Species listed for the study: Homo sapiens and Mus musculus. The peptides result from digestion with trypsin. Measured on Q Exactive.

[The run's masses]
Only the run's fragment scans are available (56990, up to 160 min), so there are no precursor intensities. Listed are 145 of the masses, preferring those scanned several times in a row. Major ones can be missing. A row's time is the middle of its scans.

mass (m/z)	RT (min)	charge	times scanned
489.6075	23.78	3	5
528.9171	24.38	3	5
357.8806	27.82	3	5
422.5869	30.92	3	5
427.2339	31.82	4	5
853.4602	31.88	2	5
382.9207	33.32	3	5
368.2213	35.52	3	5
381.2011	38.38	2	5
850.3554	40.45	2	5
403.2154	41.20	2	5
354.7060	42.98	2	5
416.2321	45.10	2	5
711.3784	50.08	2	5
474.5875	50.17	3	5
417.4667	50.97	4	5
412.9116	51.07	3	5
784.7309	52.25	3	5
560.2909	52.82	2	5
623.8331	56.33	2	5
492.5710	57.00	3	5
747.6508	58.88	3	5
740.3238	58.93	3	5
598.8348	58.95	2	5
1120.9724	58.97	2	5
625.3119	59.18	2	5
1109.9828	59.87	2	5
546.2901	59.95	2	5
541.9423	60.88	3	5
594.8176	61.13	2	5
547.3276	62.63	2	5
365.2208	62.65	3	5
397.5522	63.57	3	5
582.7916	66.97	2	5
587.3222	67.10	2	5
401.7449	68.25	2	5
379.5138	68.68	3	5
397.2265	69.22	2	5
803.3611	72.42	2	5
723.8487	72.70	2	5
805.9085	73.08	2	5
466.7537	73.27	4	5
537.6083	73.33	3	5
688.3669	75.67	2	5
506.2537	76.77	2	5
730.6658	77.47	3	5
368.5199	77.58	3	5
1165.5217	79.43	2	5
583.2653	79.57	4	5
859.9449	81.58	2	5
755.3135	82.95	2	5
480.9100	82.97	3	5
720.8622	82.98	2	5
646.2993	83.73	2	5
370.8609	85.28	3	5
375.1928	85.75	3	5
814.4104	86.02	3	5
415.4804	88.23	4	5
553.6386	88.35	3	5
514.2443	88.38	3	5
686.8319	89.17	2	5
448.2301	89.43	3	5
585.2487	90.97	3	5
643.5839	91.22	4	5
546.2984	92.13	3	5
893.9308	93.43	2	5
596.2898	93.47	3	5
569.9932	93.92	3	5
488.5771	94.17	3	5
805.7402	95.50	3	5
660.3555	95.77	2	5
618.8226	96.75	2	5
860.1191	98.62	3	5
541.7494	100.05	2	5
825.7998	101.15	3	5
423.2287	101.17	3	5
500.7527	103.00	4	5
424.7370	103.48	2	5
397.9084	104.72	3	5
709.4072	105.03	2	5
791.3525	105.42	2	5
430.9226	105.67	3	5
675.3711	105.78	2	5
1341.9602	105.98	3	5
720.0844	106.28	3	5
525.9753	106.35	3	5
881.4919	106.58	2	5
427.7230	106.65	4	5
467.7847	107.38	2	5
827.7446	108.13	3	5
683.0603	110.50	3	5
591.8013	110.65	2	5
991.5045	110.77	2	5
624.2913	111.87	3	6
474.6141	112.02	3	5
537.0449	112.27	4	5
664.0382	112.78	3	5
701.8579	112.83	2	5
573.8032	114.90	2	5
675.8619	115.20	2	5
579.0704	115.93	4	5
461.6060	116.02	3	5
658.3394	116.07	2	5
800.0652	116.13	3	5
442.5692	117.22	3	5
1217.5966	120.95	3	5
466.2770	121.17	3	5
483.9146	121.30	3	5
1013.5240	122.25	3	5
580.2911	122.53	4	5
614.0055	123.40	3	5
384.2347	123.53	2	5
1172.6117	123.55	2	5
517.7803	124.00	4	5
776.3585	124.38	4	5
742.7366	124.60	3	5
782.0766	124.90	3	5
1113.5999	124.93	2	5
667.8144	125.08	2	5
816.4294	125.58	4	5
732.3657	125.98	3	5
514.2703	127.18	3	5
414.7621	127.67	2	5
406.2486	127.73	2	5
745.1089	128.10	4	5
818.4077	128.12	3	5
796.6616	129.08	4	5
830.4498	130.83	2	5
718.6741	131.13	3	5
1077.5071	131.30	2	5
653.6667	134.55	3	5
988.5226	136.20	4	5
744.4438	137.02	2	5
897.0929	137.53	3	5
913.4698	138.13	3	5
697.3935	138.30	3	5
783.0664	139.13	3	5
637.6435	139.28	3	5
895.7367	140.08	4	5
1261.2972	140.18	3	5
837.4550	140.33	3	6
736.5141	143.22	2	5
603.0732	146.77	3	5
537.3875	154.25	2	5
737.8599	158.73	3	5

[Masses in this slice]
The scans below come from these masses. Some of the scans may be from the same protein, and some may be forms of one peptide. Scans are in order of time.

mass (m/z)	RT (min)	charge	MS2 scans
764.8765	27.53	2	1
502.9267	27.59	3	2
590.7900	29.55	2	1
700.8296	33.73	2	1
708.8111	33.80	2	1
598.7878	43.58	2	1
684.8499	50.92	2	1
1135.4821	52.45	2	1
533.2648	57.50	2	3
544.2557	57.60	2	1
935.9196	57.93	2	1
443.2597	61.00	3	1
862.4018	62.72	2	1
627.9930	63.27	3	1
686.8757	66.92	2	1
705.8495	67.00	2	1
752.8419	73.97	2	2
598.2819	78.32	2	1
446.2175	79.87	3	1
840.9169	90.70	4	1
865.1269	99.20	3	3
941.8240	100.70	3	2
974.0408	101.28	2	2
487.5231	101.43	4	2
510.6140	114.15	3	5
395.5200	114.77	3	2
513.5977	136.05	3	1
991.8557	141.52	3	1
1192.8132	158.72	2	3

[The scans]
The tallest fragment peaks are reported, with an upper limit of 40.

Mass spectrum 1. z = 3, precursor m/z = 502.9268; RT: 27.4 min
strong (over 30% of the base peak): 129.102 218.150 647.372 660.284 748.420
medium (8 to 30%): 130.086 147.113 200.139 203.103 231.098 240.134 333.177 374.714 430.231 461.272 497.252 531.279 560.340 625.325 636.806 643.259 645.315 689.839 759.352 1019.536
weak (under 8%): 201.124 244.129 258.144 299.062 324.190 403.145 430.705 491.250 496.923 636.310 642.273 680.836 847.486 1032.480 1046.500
Peak assignments:
  129.102 y(1)-H2O
  130.086 y(1)-NH3
  147.113 y(1)
  200.139 y(2)-H2O
  201.124 y(2)-NH3
  203.103 internal ET-CO
  218.150 y(2)
  231.098 internal ET
  240.134 b(2)-H2O
  244.129 internal KD
  258.144 b(2)
  324.190 y(6)²⁺
  333.177 y(3)
  374.714 y(7)²⁺
  403.145 internal TEGD
  430.231 internal SVKD
  430.705 b(8)²⁺
  461.272 y(4)
  496.923 parent-H2O³⁺
  497.252 parent-NH3³⁺
  560.340 y(5)
  636.310 b(12)-H2O²⁺
  636.806 b(12)-NH3²⁺
  642.273 b(6)-H2O
  643.259 b(6)-NH3
  645.315 b(12)²⁺
  647.372 y(6)
  660.284 b(6)
  680.836 b(13)²⁺
  689.839 y(13)²⁺
  748.420 y(7)
  759.352 b(7)
  847.486 y(8)
  1019.536 y(10)
  1046.500 b(10)
Likeliest peptide: KETEGDVTSVKDAK, probability 0.99
Source protein: T-complex protein 1 subunit theta (CCT8, P50990)

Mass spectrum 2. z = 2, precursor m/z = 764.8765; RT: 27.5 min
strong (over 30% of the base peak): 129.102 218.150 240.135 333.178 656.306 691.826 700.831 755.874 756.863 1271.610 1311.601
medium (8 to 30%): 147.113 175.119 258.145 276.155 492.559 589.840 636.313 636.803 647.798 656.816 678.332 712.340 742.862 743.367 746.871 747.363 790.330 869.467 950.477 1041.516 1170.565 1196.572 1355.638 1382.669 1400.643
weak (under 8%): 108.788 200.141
Relative to scan 1, the neutral mass is about 21.98 Da heavier. The peaks in common include scan 1's b(2), y(1), y(2) and y(3). Shifted by that mass, divided by the ion's charge: that scan's b(12)²⁺ to 656.306, b(13)²⁺ to 691.826, y(10) to 1041.516, y(13)²⁺ to 700.831.
Peak assignments:
  129.102 y(1)-H2O
  147.113 y(1)
  200.141 y(2)-H2O
  218.150 y(2)
  240.135 b(2)-H2O
  258.145 b(2)
  333.178 y(3)
  636.313 y(12)²⁺
  647.798 b(12)-NH3²⁺
  656.306 b(12)²⁺
  691.826 b(13)²⁺
  700.831 y(13)²⁺
  755.874 parent-H2O²⁺
  1041.516 y(10)
  1170.565 y(11)
  1196.572 b(11)
  1271.610 y(12)
  1311.601 b(12)
  1400.643 y(13)
Likeliest peptide: KETEGDVTSVKDAK + a sodium ion in place of a proton (+21.982 Da) (site open), probability 0.90
Source protein: T-complex protein 1 subunit theta (CCT8, P50990)

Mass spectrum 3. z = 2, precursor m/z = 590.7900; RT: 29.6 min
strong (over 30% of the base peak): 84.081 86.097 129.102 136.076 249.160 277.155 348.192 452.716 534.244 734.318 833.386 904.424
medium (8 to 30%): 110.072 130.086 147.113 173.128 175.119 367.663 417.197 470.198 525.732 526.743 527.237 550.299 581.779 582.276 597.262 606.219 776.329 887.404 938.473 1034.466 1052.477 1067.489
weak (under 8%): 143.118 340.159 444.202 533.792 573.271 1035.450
Peak assignments:
  84.081 K-NH3 immonium
  86.097 L/I immonium
  110.072 H immonium
  129.102 y(1)-H2O
  130.086 y(1)-NH3
  136.076 Y immonium
  147.113 y(1)
  249.160 a(2)
  277.155 b(2)
  348.192 b(3)
  367.663 y(6)²⁺
  417.197 y(7)²⁺
  444.202 y(8)-NH3²⁺
  452.716 y(8)²⁺
  525.732 y(9)-NH3²⁺
  534.244 y(9)²⁺
  581.779 parent-H2O²⁺
  582.276 parent-NH3²⁺
  597.262 y(5)
  734.318 y(6)
  833.386 y(7)
  887.404 y(8)-NH3
  904.424 y(8)
  1034.466 b(9)
  1067.489 y(9)
Likeliest peptide: LYAVHQEGNK, carrying a sodium ion in place of a proton (+21.982 Da) at an undetermined site, probability 0.90
Source protein: T-complex protein 1 subunit theta (CCT8, P50990)

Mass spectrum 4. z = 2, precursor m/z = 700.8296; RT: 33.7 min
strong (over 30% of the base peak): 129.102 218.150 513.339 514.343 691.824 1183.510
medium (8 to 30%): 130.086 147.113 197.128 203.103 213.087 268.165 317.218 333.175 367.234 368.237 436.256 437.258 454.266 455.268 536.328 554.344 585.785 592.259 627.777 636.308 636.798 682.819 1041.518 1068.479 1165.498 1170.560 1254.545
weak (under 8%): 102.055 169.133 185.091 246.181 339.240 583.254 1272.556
Peak assignments:
  102.055 a(1)
  129.102 y(1)-H2O
  130.086 y(1)-NH3
  147.113 y(1)
  203.103 a(2)
  213.087 b(2)-H2O
  218.150 y(2)
  333.175 y(3)
  583.254 b(11)-H2O²⁺
  585.785 y(11)²⁺
  592.259 b(11)²⁺
  627.777 b(12)²⁺
  636.308 y(12)²⁺
  691.824 parent-H2O²⁺
  1068.479 b(10)
  1165.498 b(11)-H2O
  1170.560 y(11)
  1183.510 b(11)
  1254.545 b(12)
Likeliest peptide: ETEGDVTSVKDAK, carrying a sodium ion in place of a proton (+21.982 Da) at an undetermined site, probability 0.40
Source protein: T-complex protein 1 subunit theta (CCT8, P50990), if the peptide is right

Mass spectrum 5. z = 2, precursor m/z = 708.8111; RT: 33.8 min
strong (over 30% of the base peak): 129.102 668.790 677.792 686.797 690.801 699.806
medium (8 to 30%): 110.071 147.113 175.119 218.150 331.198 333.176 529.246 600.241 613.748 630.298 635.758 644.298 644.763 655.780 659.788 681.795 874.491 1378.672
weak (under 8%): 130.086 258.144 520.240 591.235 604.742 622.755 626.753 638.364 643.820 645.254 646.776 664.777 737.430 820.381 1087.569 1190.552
Peak assignments:
  129.102 y(1)-H2O
  130.086 y(1)-NH3
  147.113 y(1)
  218.150 y(2)
  333.176 y(3)
  520.240 y(10)-H2O²⁺
  529.246 y(10)²⁺
  591.235 b(11)-H2O²⁺
  600.241 b(11)²⁺
  626.753 b(12)-H2O²⁺
  635.758 b(12)²⁺
  699.806 parent-H2O²⁺
Likeliest peptide: ETEGDVTSVKDAK, carrying a calcium ion in place of two protons (+37.947 Da) at an undetermined site, probability 0.40
Source protein: T-complex protein 1 subunit theta (CCT8, P50990), if the peptide is right

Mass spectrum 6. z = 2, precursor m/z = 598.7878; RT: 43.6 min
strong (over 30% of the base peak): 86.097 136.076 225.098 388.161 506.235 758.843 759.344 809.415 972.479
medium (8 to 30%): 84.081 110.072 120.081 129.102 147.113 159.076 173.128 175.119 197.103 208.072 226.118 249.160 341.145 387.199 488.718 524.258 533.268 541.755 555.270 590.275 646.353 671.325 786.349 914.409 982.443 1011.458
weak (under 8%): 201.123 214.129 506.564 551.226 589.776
Peak assignments:
  86.097 L/I immonium
  110.072 H immonium
  136.076 Y immonium
  173.128 internal IS-CO
  175.119 y(1)
  197.103 a(2)
  201.123 internal IS
  225.098 b(2)
  388.161 b(3)
  533.268 y(5)
  551.226 b(4)
  555.270 y(9)²⁺
  590.275 parent-NH3²⁺
  646.353 y(6)
  809.415 y(7)
  972.479 y(8)
Likeliest peptide: SHYYISPSSR, probability 0.99
Source protein: Guanine nucleotide exchange factor for Rab-3A (RAB3IL1, Q8TBN0)
Further peaks fit a co-eluting peptide: DAPQDFHPDR, charge 2, m/z 599.27; its peaks: y(3) 387.199, y(4) 524.258, y(5) 671.325, y(6) 786.349, y(7) 914.409, y(8) 1011.458

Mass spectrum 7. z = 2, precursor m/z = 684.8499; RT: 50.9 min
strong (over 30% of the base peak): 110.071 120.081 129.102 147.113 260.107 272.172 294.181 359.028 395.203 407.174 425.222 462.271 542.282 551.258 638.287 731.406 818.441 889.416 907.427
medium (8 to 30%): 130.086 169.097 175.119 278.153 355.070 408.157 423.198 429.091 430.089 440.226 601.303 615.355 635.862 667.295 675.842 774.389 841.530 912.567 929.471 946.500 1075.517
Peak assignments:
  110.071 H immonium
  120.081 F immonium
  129.102 y(1)-H2O
  130.086 y(1)-NH3
  147.113 y(1)
  169.097 internal PA
  294.181 y(2)
  395.203 a(4)
  423.198 b(4)
  462.271 y(4)
  542.282 y(10)²⁺
  551.258 b(5)
  638.287 b(6)
  675.842 parent-H2O²⁺
  731.406 y(7)
  818.441 y(8)
  889.416 b(9)-H2O
  907.427 b(9)
  929.471 y(9)-NH3
  946.500 y(9)
  1075.517 b(11)
Likeliest peptide: LGDHQSPATPAFK, probability 0.99
Source protein: Gem-associated protein 5 (GEMIN5, Q8TEQ6)

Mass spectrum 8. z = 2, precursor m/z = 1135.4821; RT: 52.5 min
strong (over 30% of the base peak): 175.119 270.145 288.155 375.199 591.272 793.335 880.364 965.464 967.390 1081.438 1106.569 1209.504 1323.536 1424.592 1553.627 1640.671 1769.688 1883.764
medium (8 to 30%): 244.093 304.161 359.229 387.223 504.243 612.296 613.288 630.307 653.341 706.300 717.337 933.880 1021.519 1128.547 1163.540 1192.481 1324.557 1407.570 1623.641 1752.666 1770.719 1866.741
Peak assignments:
  175.119 y(1)
  244.093 internal NE
  270.145 b(3)-H2O
  288.155 b(3)
  304.161 y(2)
  359.229 a(4)
  375.199 y(3)
  387.223 b(4)
  504.243 y(4)
  591.272 y(5)
  612.296 b(6)-H2O
  613.288 b(6)-NH3
  630.307 b(6)
  706.300 y(6)
  717.337 b(7)
  793.335 y(7)
  880.364 y(8)
  967.390 y(9)
  1081.438 y(10)
  1192.481 y(11)-NH3
  1209.504 y(11)
  1323.536 y(12)
  1407.570 y(13)-NH3
  1424.592 y(13)
  1553.627 y(14)
  1623.641 y(15)-NH3
  1640.671 y(15)
  1752.666 y(16)-NH3
  1769.688 y(16)
  1866.741 y(17)-NH3
  1883.764 y(17)
Likeliest peptide: SSLVNESETNQNSSSDSEAER, probability 0.99
Source protein: Transcription factor 7-like 2 (TCF7L2, Q9NQB0)

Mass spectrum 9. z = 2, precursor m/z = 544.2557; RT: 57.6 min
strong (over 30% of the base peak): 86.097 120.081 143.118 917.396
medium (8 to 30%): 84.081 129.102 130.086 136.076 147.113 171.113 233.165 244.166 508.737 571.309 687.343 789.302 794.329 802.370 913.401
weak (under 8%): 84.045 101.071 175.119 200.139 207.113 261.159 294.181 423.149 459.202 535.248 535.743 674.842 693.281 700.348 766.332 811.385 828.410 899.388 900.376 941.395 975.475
Peak assignments:
  84.081 K-NH3 immonium
  120.081 F immonium
  129.102 y(1)-H2O
  130.086 y(1)-NH3
  143.118 a(2)
  147.113 y(1)
  171.113 b(2)
  294.181 y(2)
  423.149 b(4)
  459.202 y(8)²⁺
  508.737 y(9)²⁺
  535.248 parent-H2O²⁺
  535.743 parent-NH3²⁺
  693.281 b(7)
  766.332 a(8)
  794.329 b(8)
  802.370 y(7)
  899.388 y(8)-H2O
  900.376 y(8)-NH3
  913.401 a(9)
  917.396 y(8)
  941.395 b(9)
Likeliest peptide: AVDDGVNTFK plus a sodium ion in place of a proton (+21.982 Da), site not determined, probability 0.90
Source protein: T-complex protein 1 subunit theta (CCT8, P50990)

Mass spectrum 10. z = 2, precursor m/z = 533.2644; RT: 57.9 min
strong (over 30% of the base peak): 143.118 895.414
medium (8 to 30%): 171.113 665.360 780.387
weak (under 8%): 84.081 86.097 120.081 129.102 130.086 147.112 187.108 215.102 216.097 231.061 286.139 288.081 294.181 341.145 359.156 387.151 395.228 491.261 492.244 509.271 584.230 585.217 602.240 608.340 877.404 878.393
Compared with scan 9, the neutral mass is about 21.98 Da lighter. Recurring here: that scan's b(2), y(1) and y(2). Shifted by that mass: scan 9's y(7) to 780.387, y(8) to 895.414.
Peak assignments:
  84.081 K-NH3 immonium
  120.081 F immonium
  129.102 y(1)-H2O
  130.086 y(1)-NH3
  143.118 a(2)
  147.112 y(1)
  171.113 b(2)
  187.108 internal VD-CO
  215.102 internal VD
  216.097 internal NT
  231.061 internal DD
  286.139 b(3)
  288.081 internal DDG
  294.181 y(2)
  387.151 internal VDDG
  395.228 y(3)
  491.261 y(4)-H2O
  492.244 y(4)-NH3
  509.271 y(4)
  608.340 y(5)
  665.360 y(6)
  780.387 y(7)
  877.404 y(8)-H2O
  878.393 y(8)-NH3
  895.414 y(8)
Likeliest peptide: AVDDGVNTFK, probability 0.99
Source protein: T-complex protein 1 subunit theta (CCT8, P50990)

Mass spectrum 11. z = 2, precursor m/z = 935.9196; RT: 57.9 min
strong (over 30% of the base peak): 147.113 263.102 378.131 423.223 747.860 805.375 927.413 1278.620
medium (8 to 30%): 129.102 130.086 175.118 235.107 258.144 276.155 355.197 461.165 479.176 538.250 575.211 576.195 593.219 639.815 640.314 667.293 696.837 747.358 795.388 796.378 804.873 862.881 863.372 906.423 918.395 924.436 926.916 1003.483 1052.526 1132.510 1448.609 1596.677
Peak assignments:
  129.102 y(1)-H2O
  130.086 y(1)-NH3
  147.113 y(1)
  235.107 a(2)
  258.144 y(2)-H2O
  263.102 b(2)
  276.155 y(2)
  355.197 internal PEK
  378.131 b(3)
  423.223 y(3)
  461.165 b(4)-H2O
  479.176 b(4)
  538.250 y(4)
  575.211 b(5)-H2O
  576.195 b(5)-NH3
  593.219 b(5)
  639.815 y(10)²⁺
  640.314 y(10)²⁺ M+1
  667.293 y(5)
  696.837 y(11)²⁺
  747.358 y(12)²⁺
  747.860 y(12)²⁺ M+1
  795.388 y(6)
  804.873 y(13)²⁺
  805.375 y(13)²⁺ M+1
  906.423 y(7)-H2O
  924.436 y(7)
  926.916 parent-H2O²⁺
  927.413 parent-NH3²⁺
  1052.526 y(8)
  1278.620 y(10)
  1448.609 b(12)
Likeliest peptide: FDDTNPEKEKEDFEK, probability 0.99
Source protein: Bifunctional glutamate/proline--tRNA ligase (EPRS1, P07814)

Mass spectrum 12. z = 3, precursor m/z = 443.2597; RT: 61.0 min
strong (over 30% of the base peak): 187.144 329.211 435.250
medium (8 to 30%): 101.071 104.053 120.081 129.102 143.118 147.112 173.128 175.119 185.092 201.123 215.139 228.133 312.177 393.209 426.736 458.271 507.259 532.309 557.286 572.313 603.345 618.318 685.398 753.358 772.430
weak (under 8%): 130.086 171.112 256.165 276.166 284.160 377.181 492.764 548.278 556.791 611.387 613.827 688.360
Peak assignments:
  101.071 Q immonium
  120.081 b(2)-H2O²⁺
  175.119 y(1)
  276.166 y(2)
  435.250 y(8)-H2O²⁺
  611.387 b(6)
  618.318 y(5)
Likeliest peptide: KQLAIGVNEVTR, probability 0.90
Source protein: Ribonuclease P protein subunit p38 (RPP38, P78345)

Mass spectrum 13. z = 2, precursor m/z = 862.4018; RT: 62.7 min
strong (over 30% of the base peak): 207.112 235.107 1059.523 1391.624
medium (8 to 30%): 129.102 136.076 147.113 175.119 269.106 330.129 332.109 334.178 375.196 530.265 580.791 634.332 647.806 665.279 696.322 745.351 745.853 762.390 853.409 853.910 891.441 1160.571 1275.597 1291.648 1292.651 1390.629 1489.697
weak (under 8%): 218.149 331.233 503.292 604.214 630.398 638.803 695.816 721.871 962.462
Peak assignments:
  136.076 Y immonium
  175.119 y(1)
  207.112 a(2)
  235.107 b(2)
  330.129 internal VDD
  332.109 internal DDT
  334.178 b(3)
  375.196 y(3)
  503.292 y(4)
  530.265 y(9)²⁺
  580.791 y(10)²⁺
  634.332 y(5)
  665.279 b(6)
  695.816 y(12)²⁺
  745.351 y(13)²⁺
  745.853 y(13)²⁺ M+1
  762.390 y(6)
  891.441 y(7)
  962.462 y(8)
  1059.523 y(9)
  1160.571 y(10)
  1275.597 y(11)
  1390.629 y(12)
  1391.624 y(12) M+1
  1489.697 y(13)
Likeliest peptide: AYVDDTPAEQMKAER, probability 0.99
Source protein: Bifunctional glutamate/proline--tRNA ligase (EPRS1, P07814)

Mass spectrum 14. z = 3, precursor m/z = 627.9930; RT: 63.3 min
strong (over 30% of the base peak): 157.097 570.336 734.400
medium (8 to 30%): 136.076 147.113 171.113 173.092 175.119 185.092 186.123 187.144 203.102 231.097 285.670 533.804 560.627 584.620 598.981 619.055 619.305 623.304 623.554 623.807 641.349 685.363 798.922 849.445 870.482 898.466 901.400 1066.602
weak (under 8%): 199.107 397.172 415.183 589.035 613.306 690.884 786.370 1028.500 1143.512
Peak assignments:
  157.097 a(2)
  171.113 internal GL
  175.119 y(1)
  185.092 b(2)
  186.123 internal GK
  199.107 internal PT
  203.102 internal TE-CO
  231.097 internal TE
  285.670 y(6)²⁺
  397.172 b(4)-H2O
  415.183 b(4)
  533.804 y(11)²⁺
  570.336 y(6)
  598.981 y(18)³⁺
  641.349 y(13)²⁺
  685.363 y(7)
  690.884 y(14)²⁺
  734.400 y(15)²⁺
  798.922 y(16)²⁺
  849.445 y(17)²⁺
  870.482 y(9)
  1066.602 y(11)
Likeliest peptide: SPTESVNTPVGKDPGLAGR, probability 0.99
Source protein: MAP kinase-activating death domain protein (MADD, Q8WXG6)

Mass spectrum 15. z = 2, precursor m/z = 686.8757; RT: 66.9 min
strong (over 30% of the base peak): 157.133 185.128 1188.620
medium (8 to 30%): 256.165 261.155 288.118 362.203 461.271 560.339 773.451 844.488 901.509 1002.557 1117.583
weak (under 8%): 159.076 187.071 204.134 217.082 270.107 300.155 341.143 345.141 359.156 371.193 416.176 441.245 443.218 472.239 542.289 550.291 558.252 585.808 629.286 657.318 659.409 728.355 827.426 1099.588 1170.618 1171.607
Peak assignments:
  157.133 a(2)
  159.076 internal TG
  185.128 b(2)
  187.071 internal AD
  204.134 y(2)
  217.082 internal DT
  256.165 b(3)
  261.155 y(3)
  270.107 internal ADT-H2O
  288.118 internal ADT
  300.155 internal IAD
  345.141 internal ADTG
  362.203 y(4)
  371.193 b(4)
  461.271 y(5)
  472.239 b(5)
  550.291 y(12)-H2O²⁺
  560.339 y(6)
  585.808 y(13)-H2O²⁺
  659.409 y(7)
  773.451 y(8)
  844.488 y(9)
  901.509 y(10)
  1002.557 y(11)
  1117.583 y(12)
  1170.618 y(13)-H2O
  1188.620 y(13)
Likeliest peptide: AIADTGANVVVTGGK, probability 0.99
Source protein: T-complex protein 1 subunit theta (CCT8, P50990)

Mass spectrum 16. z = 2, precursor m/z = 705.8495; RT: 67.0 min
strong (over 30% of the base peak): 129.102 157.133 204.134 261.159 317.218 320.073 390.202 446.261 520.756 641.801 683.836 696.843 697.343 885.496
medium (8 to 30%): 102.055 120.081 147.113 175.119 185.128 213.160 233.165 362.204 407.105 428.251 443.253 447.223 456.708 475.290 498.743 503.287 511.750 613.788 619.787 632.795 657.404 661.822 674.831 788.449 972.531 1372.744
Peak assignments: none
Likeliest peptide: unassigned

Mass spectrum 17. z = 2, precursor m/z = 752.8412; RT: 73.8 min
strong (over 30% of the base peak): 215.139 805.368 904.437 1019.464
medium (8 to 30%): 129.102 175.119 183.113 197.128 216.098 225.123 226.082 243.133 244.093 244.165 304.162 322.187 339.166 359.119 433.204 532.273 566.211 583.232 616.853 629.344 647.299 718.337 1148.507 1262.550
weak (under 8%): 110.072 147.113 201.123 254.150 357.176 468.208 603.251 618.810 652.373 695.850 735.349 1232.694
Peak assignments:
  175.119 y(1)
  215.139 a(2)
  216.098 internal NE-CO
  225.123 b(2)-H2O
  226.082 internal NE-H2O
  243.133 b(2)
  244.093 internal NE
  304.162 y(2)
  339.166 b(3)-H2O
  357.176 b(3)
  359.119 internal NED
  433.204 y(3)
  468.208 b(4)-H2O
  532.273 y(4)
  583.232 b(5)-H2O
  647.299 y(5)
  718.337 y(6)
  805.368 y(7)
  904.437 y(8)
  1019.464 y(9)
  1148.507 y(10)
  1262.550 y(11)
Likeliest peptide: ELNEDVSADVEER, probability 0.99
Source protein: Gem-associated protein 5 (GEMIN5, Q8TEQ6)

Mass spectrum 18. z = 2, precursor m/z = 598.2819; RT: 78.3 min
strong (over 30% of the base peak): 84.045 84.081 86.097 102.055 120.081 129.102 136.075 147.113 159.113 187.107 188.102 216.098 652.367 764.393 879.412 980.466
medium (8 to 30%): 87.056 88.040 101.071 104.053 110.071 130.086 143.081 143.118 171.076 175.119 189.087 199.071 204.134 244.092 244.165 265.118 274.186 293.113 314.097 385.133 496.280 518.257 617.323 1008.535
Peak assignments:
  84.045 E-H2O immonium
  87.056 a(1)
  88.040 D immonium
  102.055 E immonium
  120.081 F immonium
  175.119 y(1)
  188.102 a(2)
  199.071 b(2)-NH3
  216.098 b(2)
  274.186 y(2)
  518.257 y(4)
  617.323 y(5)
  764.393 y(6)
  879.412 y(7)
  980.466 y(8)
Likeliest peptide: NTTDFVDEVR, probability 0.99
Source protein: Ribonuclease P protein subunit p38 (RPP38, P78345)

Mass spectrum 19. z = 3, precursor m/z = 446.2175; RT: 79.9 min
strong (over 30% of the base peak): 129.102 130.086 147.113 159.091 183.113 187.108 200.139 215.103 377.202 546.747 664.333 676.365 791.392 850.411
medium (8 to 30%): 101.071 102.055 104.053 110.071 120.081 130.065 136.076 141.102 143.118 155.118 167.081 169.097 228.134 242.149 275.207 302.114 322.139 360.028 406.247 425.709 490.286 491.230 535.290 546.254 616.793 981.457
Peak assignments:
  101.071 Q immonium
  102.055 E immonium
  104.053 M immonium
  129.102 y(1)-H2O
  130.086 y(1)-NH3
  147.113 y(1)
  159.091 W immonium
  200.139 a(2)
  228.134 b(2)
  242.149 internal LQ
  275.207 y(2)
  406.247 y(3)
  425.709 y(6)²⁺
  491.230 y(7)²⁺
  535.290 y(4)
  546.254 y(8)-H2O²⁺
  546.747 y(8)-NH3²⁺
  664.333 y(5)
  850.411 y(6)
  981.457 y(7)
Likeliest peptide: NLQMWEEMKK, probability 0.99
Source protein: Bifunctional glutamate/proline--tRNA ligase (EPRS1, P07814)
Further peaks fit a co-eluting peptide: VDWLTEK, charge 2, m/z 445.73; its peaks: b(2) 215.103, y(3) 377.202, y(4) 490.286, y(5) 676.365, y(6) 791.392

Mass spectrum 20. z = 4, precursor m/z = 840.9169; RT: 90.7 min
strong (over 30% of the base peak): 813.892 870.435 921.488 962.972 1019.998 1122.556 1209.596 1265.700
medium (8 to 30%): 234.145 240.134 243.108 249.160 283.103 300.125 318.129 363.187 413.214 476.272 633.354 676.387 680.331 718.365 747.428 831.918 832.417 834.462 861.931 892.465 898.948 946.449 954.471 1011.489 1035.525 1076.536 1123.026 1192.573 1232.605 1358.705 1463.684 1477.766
Peak assignments:
  234.145 y(2)
  240.134 b(2)-H2O
  243.108 internal QN
  363.187 y(3)
  413.214 internal IGQN
  476.272 y(4)
  676.387 y(6)
  680.331 b(19)³⁺
  747.428 y(7)
  813.892 b(15)²⁺
  834.462 y(8)
  870.435 b(16)²⁺
  898.948 b(17)²⁺
  921.488 y(9)
  962.972 b(18)²⁺
  1011.489 b(19)-NH3²⁺
  1019.998 b(19)²⁺
  1035.525 y(10)
  1076.536 b(20)²⁺
  1122.556 y(11)
  1192.573 y(12)-NH3
  1209.596 y(12)
Likeliest peptide: EKTGQEYKPGNPPAEIGQNISSNSSASILESK, probability 0.99
Source protein: Bifunctional glutamate/proline--tRNA ligase (EPRS1, P07814)

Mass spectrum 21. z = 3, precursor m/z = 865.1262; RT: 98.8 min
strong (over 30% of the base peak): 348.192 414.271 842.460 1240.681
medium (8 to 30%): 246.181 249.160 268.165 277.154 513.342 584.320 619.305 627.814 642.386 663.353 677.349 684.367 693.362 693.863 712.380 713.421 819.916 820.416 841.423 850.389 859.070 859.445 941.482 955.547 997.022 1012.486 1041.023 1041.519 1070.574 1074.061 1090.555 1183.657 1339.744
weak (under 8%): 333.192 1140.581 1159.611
Compared with scan 3, the neutral mass is about 1412.79 Da heavier. Recurring here: that scan's b(2) and b(3). Shifted by that mass, divided by the ion's charge: that scan's y(6)²⁺ to 1074.061 (y(20)²⁺ here).
Peak assignments:
  246.181 y(2)
  249.160 a(2)
  268.165 internal VPA
  277.154 b(2)
  348.192 b(3)
  414.271 y(4)
  513.342 y(5)
  584.320 b(5)
  619.305 b(11)-NH3²⁺
  627.814 b(11)²⁺
  642.386 y(6)
  677.349 b(12)²⁺
  712.380 b(6)
  713.421 y(7)
  819.916 b(15)²⁺
  820.416 b(15)²⁺ M+1
  841.423 b(7)
  842.460 y(8)
  859.445 parent-NH3³⁺
  955.547 y(9)
  997.022 y(19)-NH3²⁺
  1012.486 b(9)
  1041.023 b(19)²⁺
  1041.519 b(19)²⁺ M+1
  1070.574 y(10)
  1074.061 y(20)²⁺
  1090.555 b(20)²⁺
  1140.581 b(10)
  1183.657 y(11)
  1240.681 y(12)
  1339.744 y(13)
Likeliest peptide: LYAVHQEGNKNVGLDIEAEVPAVK, probability 0.99
Source protein: T-complex protein 1 subunit theta (CCT8, P50990)

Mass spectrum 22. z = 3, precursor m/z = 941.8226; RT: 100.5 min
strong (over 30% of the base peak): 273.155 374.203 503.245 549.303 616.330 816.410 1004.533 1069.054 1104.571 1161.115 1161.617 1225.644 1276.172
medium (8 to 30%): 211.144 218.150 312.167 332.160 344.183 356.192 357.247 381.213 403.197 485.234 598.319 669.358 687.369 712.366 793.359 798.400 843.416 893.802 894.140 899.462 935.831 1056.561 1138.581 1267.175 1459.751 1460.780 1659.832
Peak assignments:
  211.144 internal PI
  218.150 y(2)
  273.155 b(3)
  332.160 internal YPA
  344.183 internal TEL
  356.192 b(4)-H2O
  374.203 b(4)
  381.213 y(3)
  403.197 internal PAYA
  485.234 b(5)-H2O
  503.245 b(5)
  549.303 y(5)
  598.319 b(6)-H2O
  616.330 b(6)
  669.358 b(7)-H2O
  687.369 b(7)
  712.366 y(6)
  798.400 b(8)-H2O
  816.410 b(8)
  893.802 y(24)³⁺
  894.140 y(24)³⁺ M+1
  899.462 y(16)²⁺
  1004.533 y(18)²⁺
  1056.561 b(20)²⁺
  1069.054 y(19)²⁺
  1104.571 y(20)²⁺
  1161.115 y(21)²⁺
  1161.617 y(21)²⁺ M+1
  1225.644 y(22)²⁺
Likeliest peptide: SGKTELAEPIAIRPTSETVMYPAYAK, probability 0.90
Source protein: Bifunctional glutamate/proline--tRNA ligase (EPRS1, P07814)

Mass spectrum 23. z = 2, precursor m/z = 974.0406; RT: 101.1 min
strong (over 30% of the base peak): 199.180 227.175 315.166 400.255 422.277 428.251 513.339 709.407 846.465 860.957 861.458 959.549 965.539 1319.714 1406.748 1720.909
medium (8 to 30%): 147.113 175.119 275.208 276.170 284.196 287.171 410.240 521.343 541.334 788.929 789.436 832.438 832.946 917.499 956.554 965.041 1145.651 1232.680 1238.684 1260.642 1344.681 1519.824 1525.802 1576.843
Peak assignments:
  147.113 y(1)
  199.180 a(2)
  227.175 b(2)
  275.208 y(2)
  276.170 internal FK
  284.196 b(3)
  315.166 internal LGSG
  400.255 a(5)
  410.240 b(5)-H2O
  422.277 y(3)
  428.251 b(5)
  513.339 a(6)
  521.343 y(4)
  541.334 b(6)
  709.407 y(6)
  788.929 y(15)²⁺
  789.436 y(15)²⁺ M+1
  832.438 y(16)²⁺
  832.946 y(16)²⁺ M+1
  846.465 y(7)
  860.957 y(17)²⁺
  861.458 y(17)²⁺ M+1
  917.499 y(18)²⁺
  959.549 y(8)
  965.041 parent-H2O²⁺
  965.539 parent-H2O²⁺ M+1
  1145.651 y(10)
  1232.680 y(11)
  1238.684 b(13)
  1319.714 y(12)
  1406.748 y(13)
  1519.824 y(14)
  1525.802 b(16)
  1576.843 y(15)
  1720.909 y(17)
Likeliest peptide: ILGSGISSSSVLHGMVFKK, probability 0.99
Source protein: T-complex protein 1 subunit theta (CCT8, P50990)

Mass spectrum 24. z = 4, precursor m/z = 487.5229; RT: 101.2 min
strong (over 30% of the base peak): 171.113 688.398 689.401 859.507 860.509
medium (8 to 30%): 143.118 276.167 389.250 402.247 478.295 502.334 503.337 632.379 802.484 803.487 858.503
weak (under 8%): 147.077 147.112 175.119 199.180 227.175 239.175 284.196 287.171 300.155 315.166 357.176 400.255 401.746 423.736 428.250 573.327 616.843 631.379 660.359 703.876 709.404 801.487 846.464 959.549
Same neutral mass as scan 23, at another charge and at about the same time. Recurring here: that scan's b(2), b(3), b(5), y(1), y(6), y(7) and y(8).
Peak assignments:
  147.112 y(1)
  199.180 a(2)
  227.175 b(2)
  284.196 b(3)
  400.255 a(5)
  423.736 y(7)²⁺
  428.250 b(5)
  503.337 y(4)-H2O
  573.327 y(10)²⁺
  616.843 y(11)²⁺
  660.359 y(12)²⁺
  703.876 y(13)²⁺
  709.404 y(6)
  846.464 y(7)
  959.549 y(8)
Likeliest peptide: ILGSGISSSSVLHGMVFKK, probability 0.90
Source protein: T-complex protein 1 subunit theta (CCT8, P50990)
Further peaks fit a co-eluting peptide: IGIGELITR, charge 2, m/z 486.30; its peaks: b(2) 171.113, y(1) 175.119, y(2) 276.167, y(3) 389.250, y(4) 502.334, y(5) 631.379, y(6) 688.398, y(7) 801.487, y(8) 858.503

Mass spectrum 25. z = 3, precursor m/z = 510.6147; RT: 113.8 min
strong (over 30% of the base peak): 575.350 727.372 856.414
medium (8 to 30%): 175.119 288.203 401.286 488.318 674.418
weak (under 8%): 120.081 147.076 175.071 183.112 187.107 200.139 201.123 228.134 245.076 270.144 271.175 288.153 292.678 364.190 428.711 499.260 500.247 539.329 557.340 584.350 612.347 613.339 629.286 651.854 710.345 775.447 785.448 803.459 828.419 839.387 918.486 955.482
Peak assignments:
  147.076 internal SS-CO
  175.071 internal SS
  175.119 y(1)
  183.112 internal SL-H2O
  187.107 internal VS
  200.139 a(2)
  201.123 internal SL
  228.134 b(2)
  245.076 internal DE
  270.144 internal SSL-H2O
  271.175 y(2)-NH3
  288.153 internal SSL
  288.203 y(2)
  364.190 b(6)²⁺
  401.286 y(3)
  428.711 b(7)²⁺
  488.318 y(4)
  499.260 b(4)
  500.247 internal RDID
  557.340 y(5)-H2O
  575.350 y(5)
  584.350 a(5)
  612.347 b(5)
  651.854 y(11)²⁺
  674.418 y(6)
  710.345 b(6)-NH3
  727.372 b(6)
  785.448 y(7)-H2O
  803.459 y(7)
  828.419 a(7)
  839.387 b(7)-NH3
  856.414 b(7)
  918.486 y(8)
  955.482 b(8)
Likeliest peptide: NLRDIDEVSSLLR, probability 0.99
Source protein: T-complex protein 1 subunit theta (CCT8, P50990)

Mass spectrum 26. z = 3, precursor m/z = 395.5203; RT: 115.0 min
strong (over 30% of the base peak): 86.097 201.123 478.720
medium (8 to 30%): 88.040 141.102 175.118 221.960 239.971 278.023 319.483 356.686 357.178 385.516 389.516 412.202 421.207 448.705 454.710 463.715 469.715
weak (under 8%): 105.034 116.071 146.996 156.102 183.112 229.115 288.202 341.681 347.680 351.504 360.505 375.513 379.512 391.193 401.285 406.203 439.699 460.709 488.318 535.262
Against scan 25, this peptide measures about 345.28 Da lighter. Recurring here: scan 25's y(1), y(2), y(3) and y(4).
Peak assignments:
  86.097 L/I immonium
  88.040 a(1)
  175.118 y(1)
  201.123 a(2)
  229.115 b(2)
  288.202 y(2)
  319.483 y(8)³⁺
  357.178 y(9)³⁺
  389.516 parent-H2O³⁺
  401.285 y(3)
  412.202 y(7)-H2O²⁺
  421.207 y(7)²⁺
  469.715 y(8)-H2O²⁺
  478.720 y(8)²⁺
  488.318 y(4)
  535.262 y(9)²⁺
Likeliest peptide: DIDEVSSLLR with a calcium ion in place of two protons (+37.947 Da) (unlocalised), probability 0.90
Source protein: T-complex protein 1 subunit theta (CCT8, P50990)

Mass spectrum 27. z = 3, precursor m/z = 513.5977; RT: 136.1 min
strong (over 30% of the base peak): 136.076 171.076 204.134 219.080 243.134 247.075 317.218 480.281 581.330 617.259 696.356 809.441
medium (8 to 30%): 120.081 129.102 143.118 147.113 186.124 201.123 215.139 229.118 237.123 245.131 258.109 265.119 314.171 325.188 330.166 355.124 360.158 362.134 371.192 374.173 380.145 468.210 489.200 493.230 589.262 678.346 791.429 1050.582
Peak assignments:
  129.102 y(1)-H2O
  136.076 Y immonium
  147.113 y(1)
  186.124 y(2)-H2O
  201.123 internal LD-CO
  204.134 y(2)
  215.139 internal LE-CO
  219.080 a(2)
  229.118 internal LD
  237.123 internal TY-CO
  243.134 internal LE
  245.131 internal ML
  247.075 b(2)
  258.109 internal EAG
  265.119 internal TY
  314.171 internal LEA
  317.218 y(3)
  330.166 internal LDT
  360.158 b(3)
  362.134 internal DTY-H2O
  371.192 internal LEAG
  374.173 internal MLE
  380.145 internal DTY
  480.281 y(4)
  489.200 b(4)
  493.230 internal LDTY
  581.330 y(5)
  589.262 a(6)
  617.259 b(6)
  678.346 y(6)-H2O
  696.356 y(6)
  791.429 y(7)-H2O
  809.441 y(7)
  1050.582 y(10)
Likeliest peptide: DMLEAGILDTYLGK, probability 0.99
Source protein: T-complex protein 1 subunit theta (CCT8, P50990)

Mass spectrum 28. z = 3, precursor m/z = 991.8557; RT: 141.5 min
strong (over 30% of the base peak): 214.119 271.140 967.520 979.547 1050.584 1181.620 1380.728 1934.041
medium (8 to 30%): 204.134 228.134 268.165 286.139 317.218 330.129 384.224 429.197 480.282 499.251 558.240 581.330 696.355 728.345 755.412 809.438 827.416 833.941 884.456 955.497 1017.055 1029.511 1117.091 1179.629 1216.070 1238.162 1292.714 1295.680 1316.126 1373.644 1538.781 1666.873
Compared with scan 27, this peptide measures about 1434.77 Da heavier. The peaks in common include scan 27's y(2), y(3), y(4), y(5), y(6), y(7) and y(10).
Peak assignments:
  204.134 y(2)
  214.119 b(2)
  268.165 internal VPA
  271.140 b(3)
  286.139 internal GLD
  317.218 y(3)
  330.129 internal EAE
  384.224 b(4)
  429.197 internal DIEA
  480.282 y(4)
  499.251 b(5)
  581.330 y(5)
  696.355 y(6)
  809.438 y(7)
  833.941 y(15)²⁺
  967.520 y(18)²⁺
  979.547 y(9)
  1017.055 y(19)²⁺
  1050.584 y(10)
  1117.091 y(21)²⁺
  1179.629 y(11)
  1181.620 y(22)²⁺
  1238.162 y(23)²⁺
  1292.714 y(12)
  1295.680 y(24)²⁺
  1380.728 y(26)²⁺
  1538.781 y(14)
  1666.873 y(15)
  1934.041 y(18)
Likeliest peptide: NVGLDIEAEVPAVKDMLEAGILDTYLGK, probability 0.99
Source protein: T-complex protein 1 subunit theta (CCT8, P50990)

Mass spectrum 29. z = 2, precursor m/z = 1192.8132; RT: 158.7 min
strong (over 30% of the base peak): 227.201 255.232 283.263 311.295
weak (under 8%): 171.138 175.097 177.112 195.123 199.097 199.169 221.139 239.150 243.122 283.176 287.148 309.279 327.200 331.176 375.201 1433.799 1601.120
Peak assignments: none
Likeliest peptide: unknown

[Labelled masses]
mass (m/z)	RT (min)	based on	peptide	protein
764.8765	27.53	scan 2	KETEGDVTSVKDAK with a sodium ion in place of a proton (+21.982 Da); the site is not settled	CCT8
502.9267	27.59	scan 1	KETEGDVTSVKDAK	CCT8
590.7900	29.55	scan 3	LYAVHQEGNK + a sodium ion in place of a proton (+21.982 Da) (site open)	CCT8
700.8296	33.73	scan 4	ETEGDVTSVKDAK with a sodium ion in place of a proton (+21.982 Da) (unlocalised) (only a guess)	CCT8, if the peptide is right
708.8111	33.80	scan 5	ETEGDVTSVKDAK, carrying a calcium ion in place of two protons (+37.947 Da) at an undetermined site (only a guess)	CCT8, if the peptide is right
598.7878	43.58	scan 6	SHYYISPSSR	RAB3IL1
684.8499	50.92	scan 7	LGDHQSPATPAFK	GEMIN5
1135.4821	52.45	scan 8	SSLVNESETNQNSSSDSEAER	TCF7L2
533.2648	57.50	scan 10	AVDDGVNTFK	CCT8
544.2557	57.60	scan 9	AVDDGVNTFK, carrying a sodium ion in place of a proton (+21.982 Da) at an undetermined site	CCT8
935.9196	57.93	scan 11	FDDTNPEKEKEDFEK	EPRS1
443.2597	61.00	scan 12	KQLAIGVNEVTR	RPP38
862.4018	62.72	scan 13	AYVDDTPAEQMKAER	EPRS1
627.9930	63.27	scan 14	SPTESVNTPVGKDPGLAGR	MADD
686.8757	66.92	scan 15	AIADTGANVVVTGGK	CCT8
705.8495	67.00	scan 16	unlabelled	-
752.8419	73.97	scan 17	ELNEDVSADVEER	GEMIN5
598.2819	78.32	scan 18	NTTDFVDEVR	RPP38
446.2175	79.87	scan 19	NLQMWEEMKK	EPRS1
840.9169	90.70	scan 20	EKTGQEYKPGNPPAEIGQNISSNSSASILESK	EPRS1
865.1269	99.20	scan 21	LYAVHQEGNKNVGLDIEAEVPAVK	CCT8
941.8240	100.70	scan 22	SGKTELAEPIAIRPTSETVMYPAYAK	EPRS1
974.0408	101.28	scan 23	ILGSGISSSSVLHGMVFKK	CCT8
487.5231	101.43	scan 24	ILGSGISSSSVLHGMVFKK	CCT8
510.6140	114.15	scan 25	NLRDIDEVSSLLR	CCT8
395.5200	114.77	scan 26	DIDEVSSLLR, carrying a calcium ion in place of two protons (+37.947 Da) at an undetermined site	CCT8
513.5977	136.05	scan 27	DMLEAGILDTYLGK	CCT8
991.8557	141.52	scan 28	NVGLDIEAEVPAVKDMLEAGILDTYLGK	CCT8
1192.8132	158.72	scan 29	unlabelled	-

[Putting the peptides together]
- Scans 1, 2, 3, 9, 10, 15, 21, 23, 24, 25, 26, 27 and 28: 10 peptides of T-complex protein 1 subunit theta (CCT8, P50990). These scans cover residues 153-165, 207-238, 282-296, 391-400 and 467-504 of its 548 residues. Scans 4 and 5 may belong here too.
- Scans 7 and 17: 2 peptides of Gem-associated protein 5 (GEMIN5, Q8TEQ6). These scans cover residues 878-890 and 1262-1274 of its 1508 residues.
- Scans 11, 13, 19, 20 and 22: 5 peptides of Bifunctional glutamate/proline--tRNA ligase (EPRS1, P07814). These scans cover residues 236-250, 289-303, 319-328, 793-824 and 1107-1132 of its 1512 residues.
- Scans 12 and 18: 2 peptides of Ribonuclease P protein subunit p38 (RPP38, P78345). These scans cover residues 111-122 and 185-194 of its 283 residues.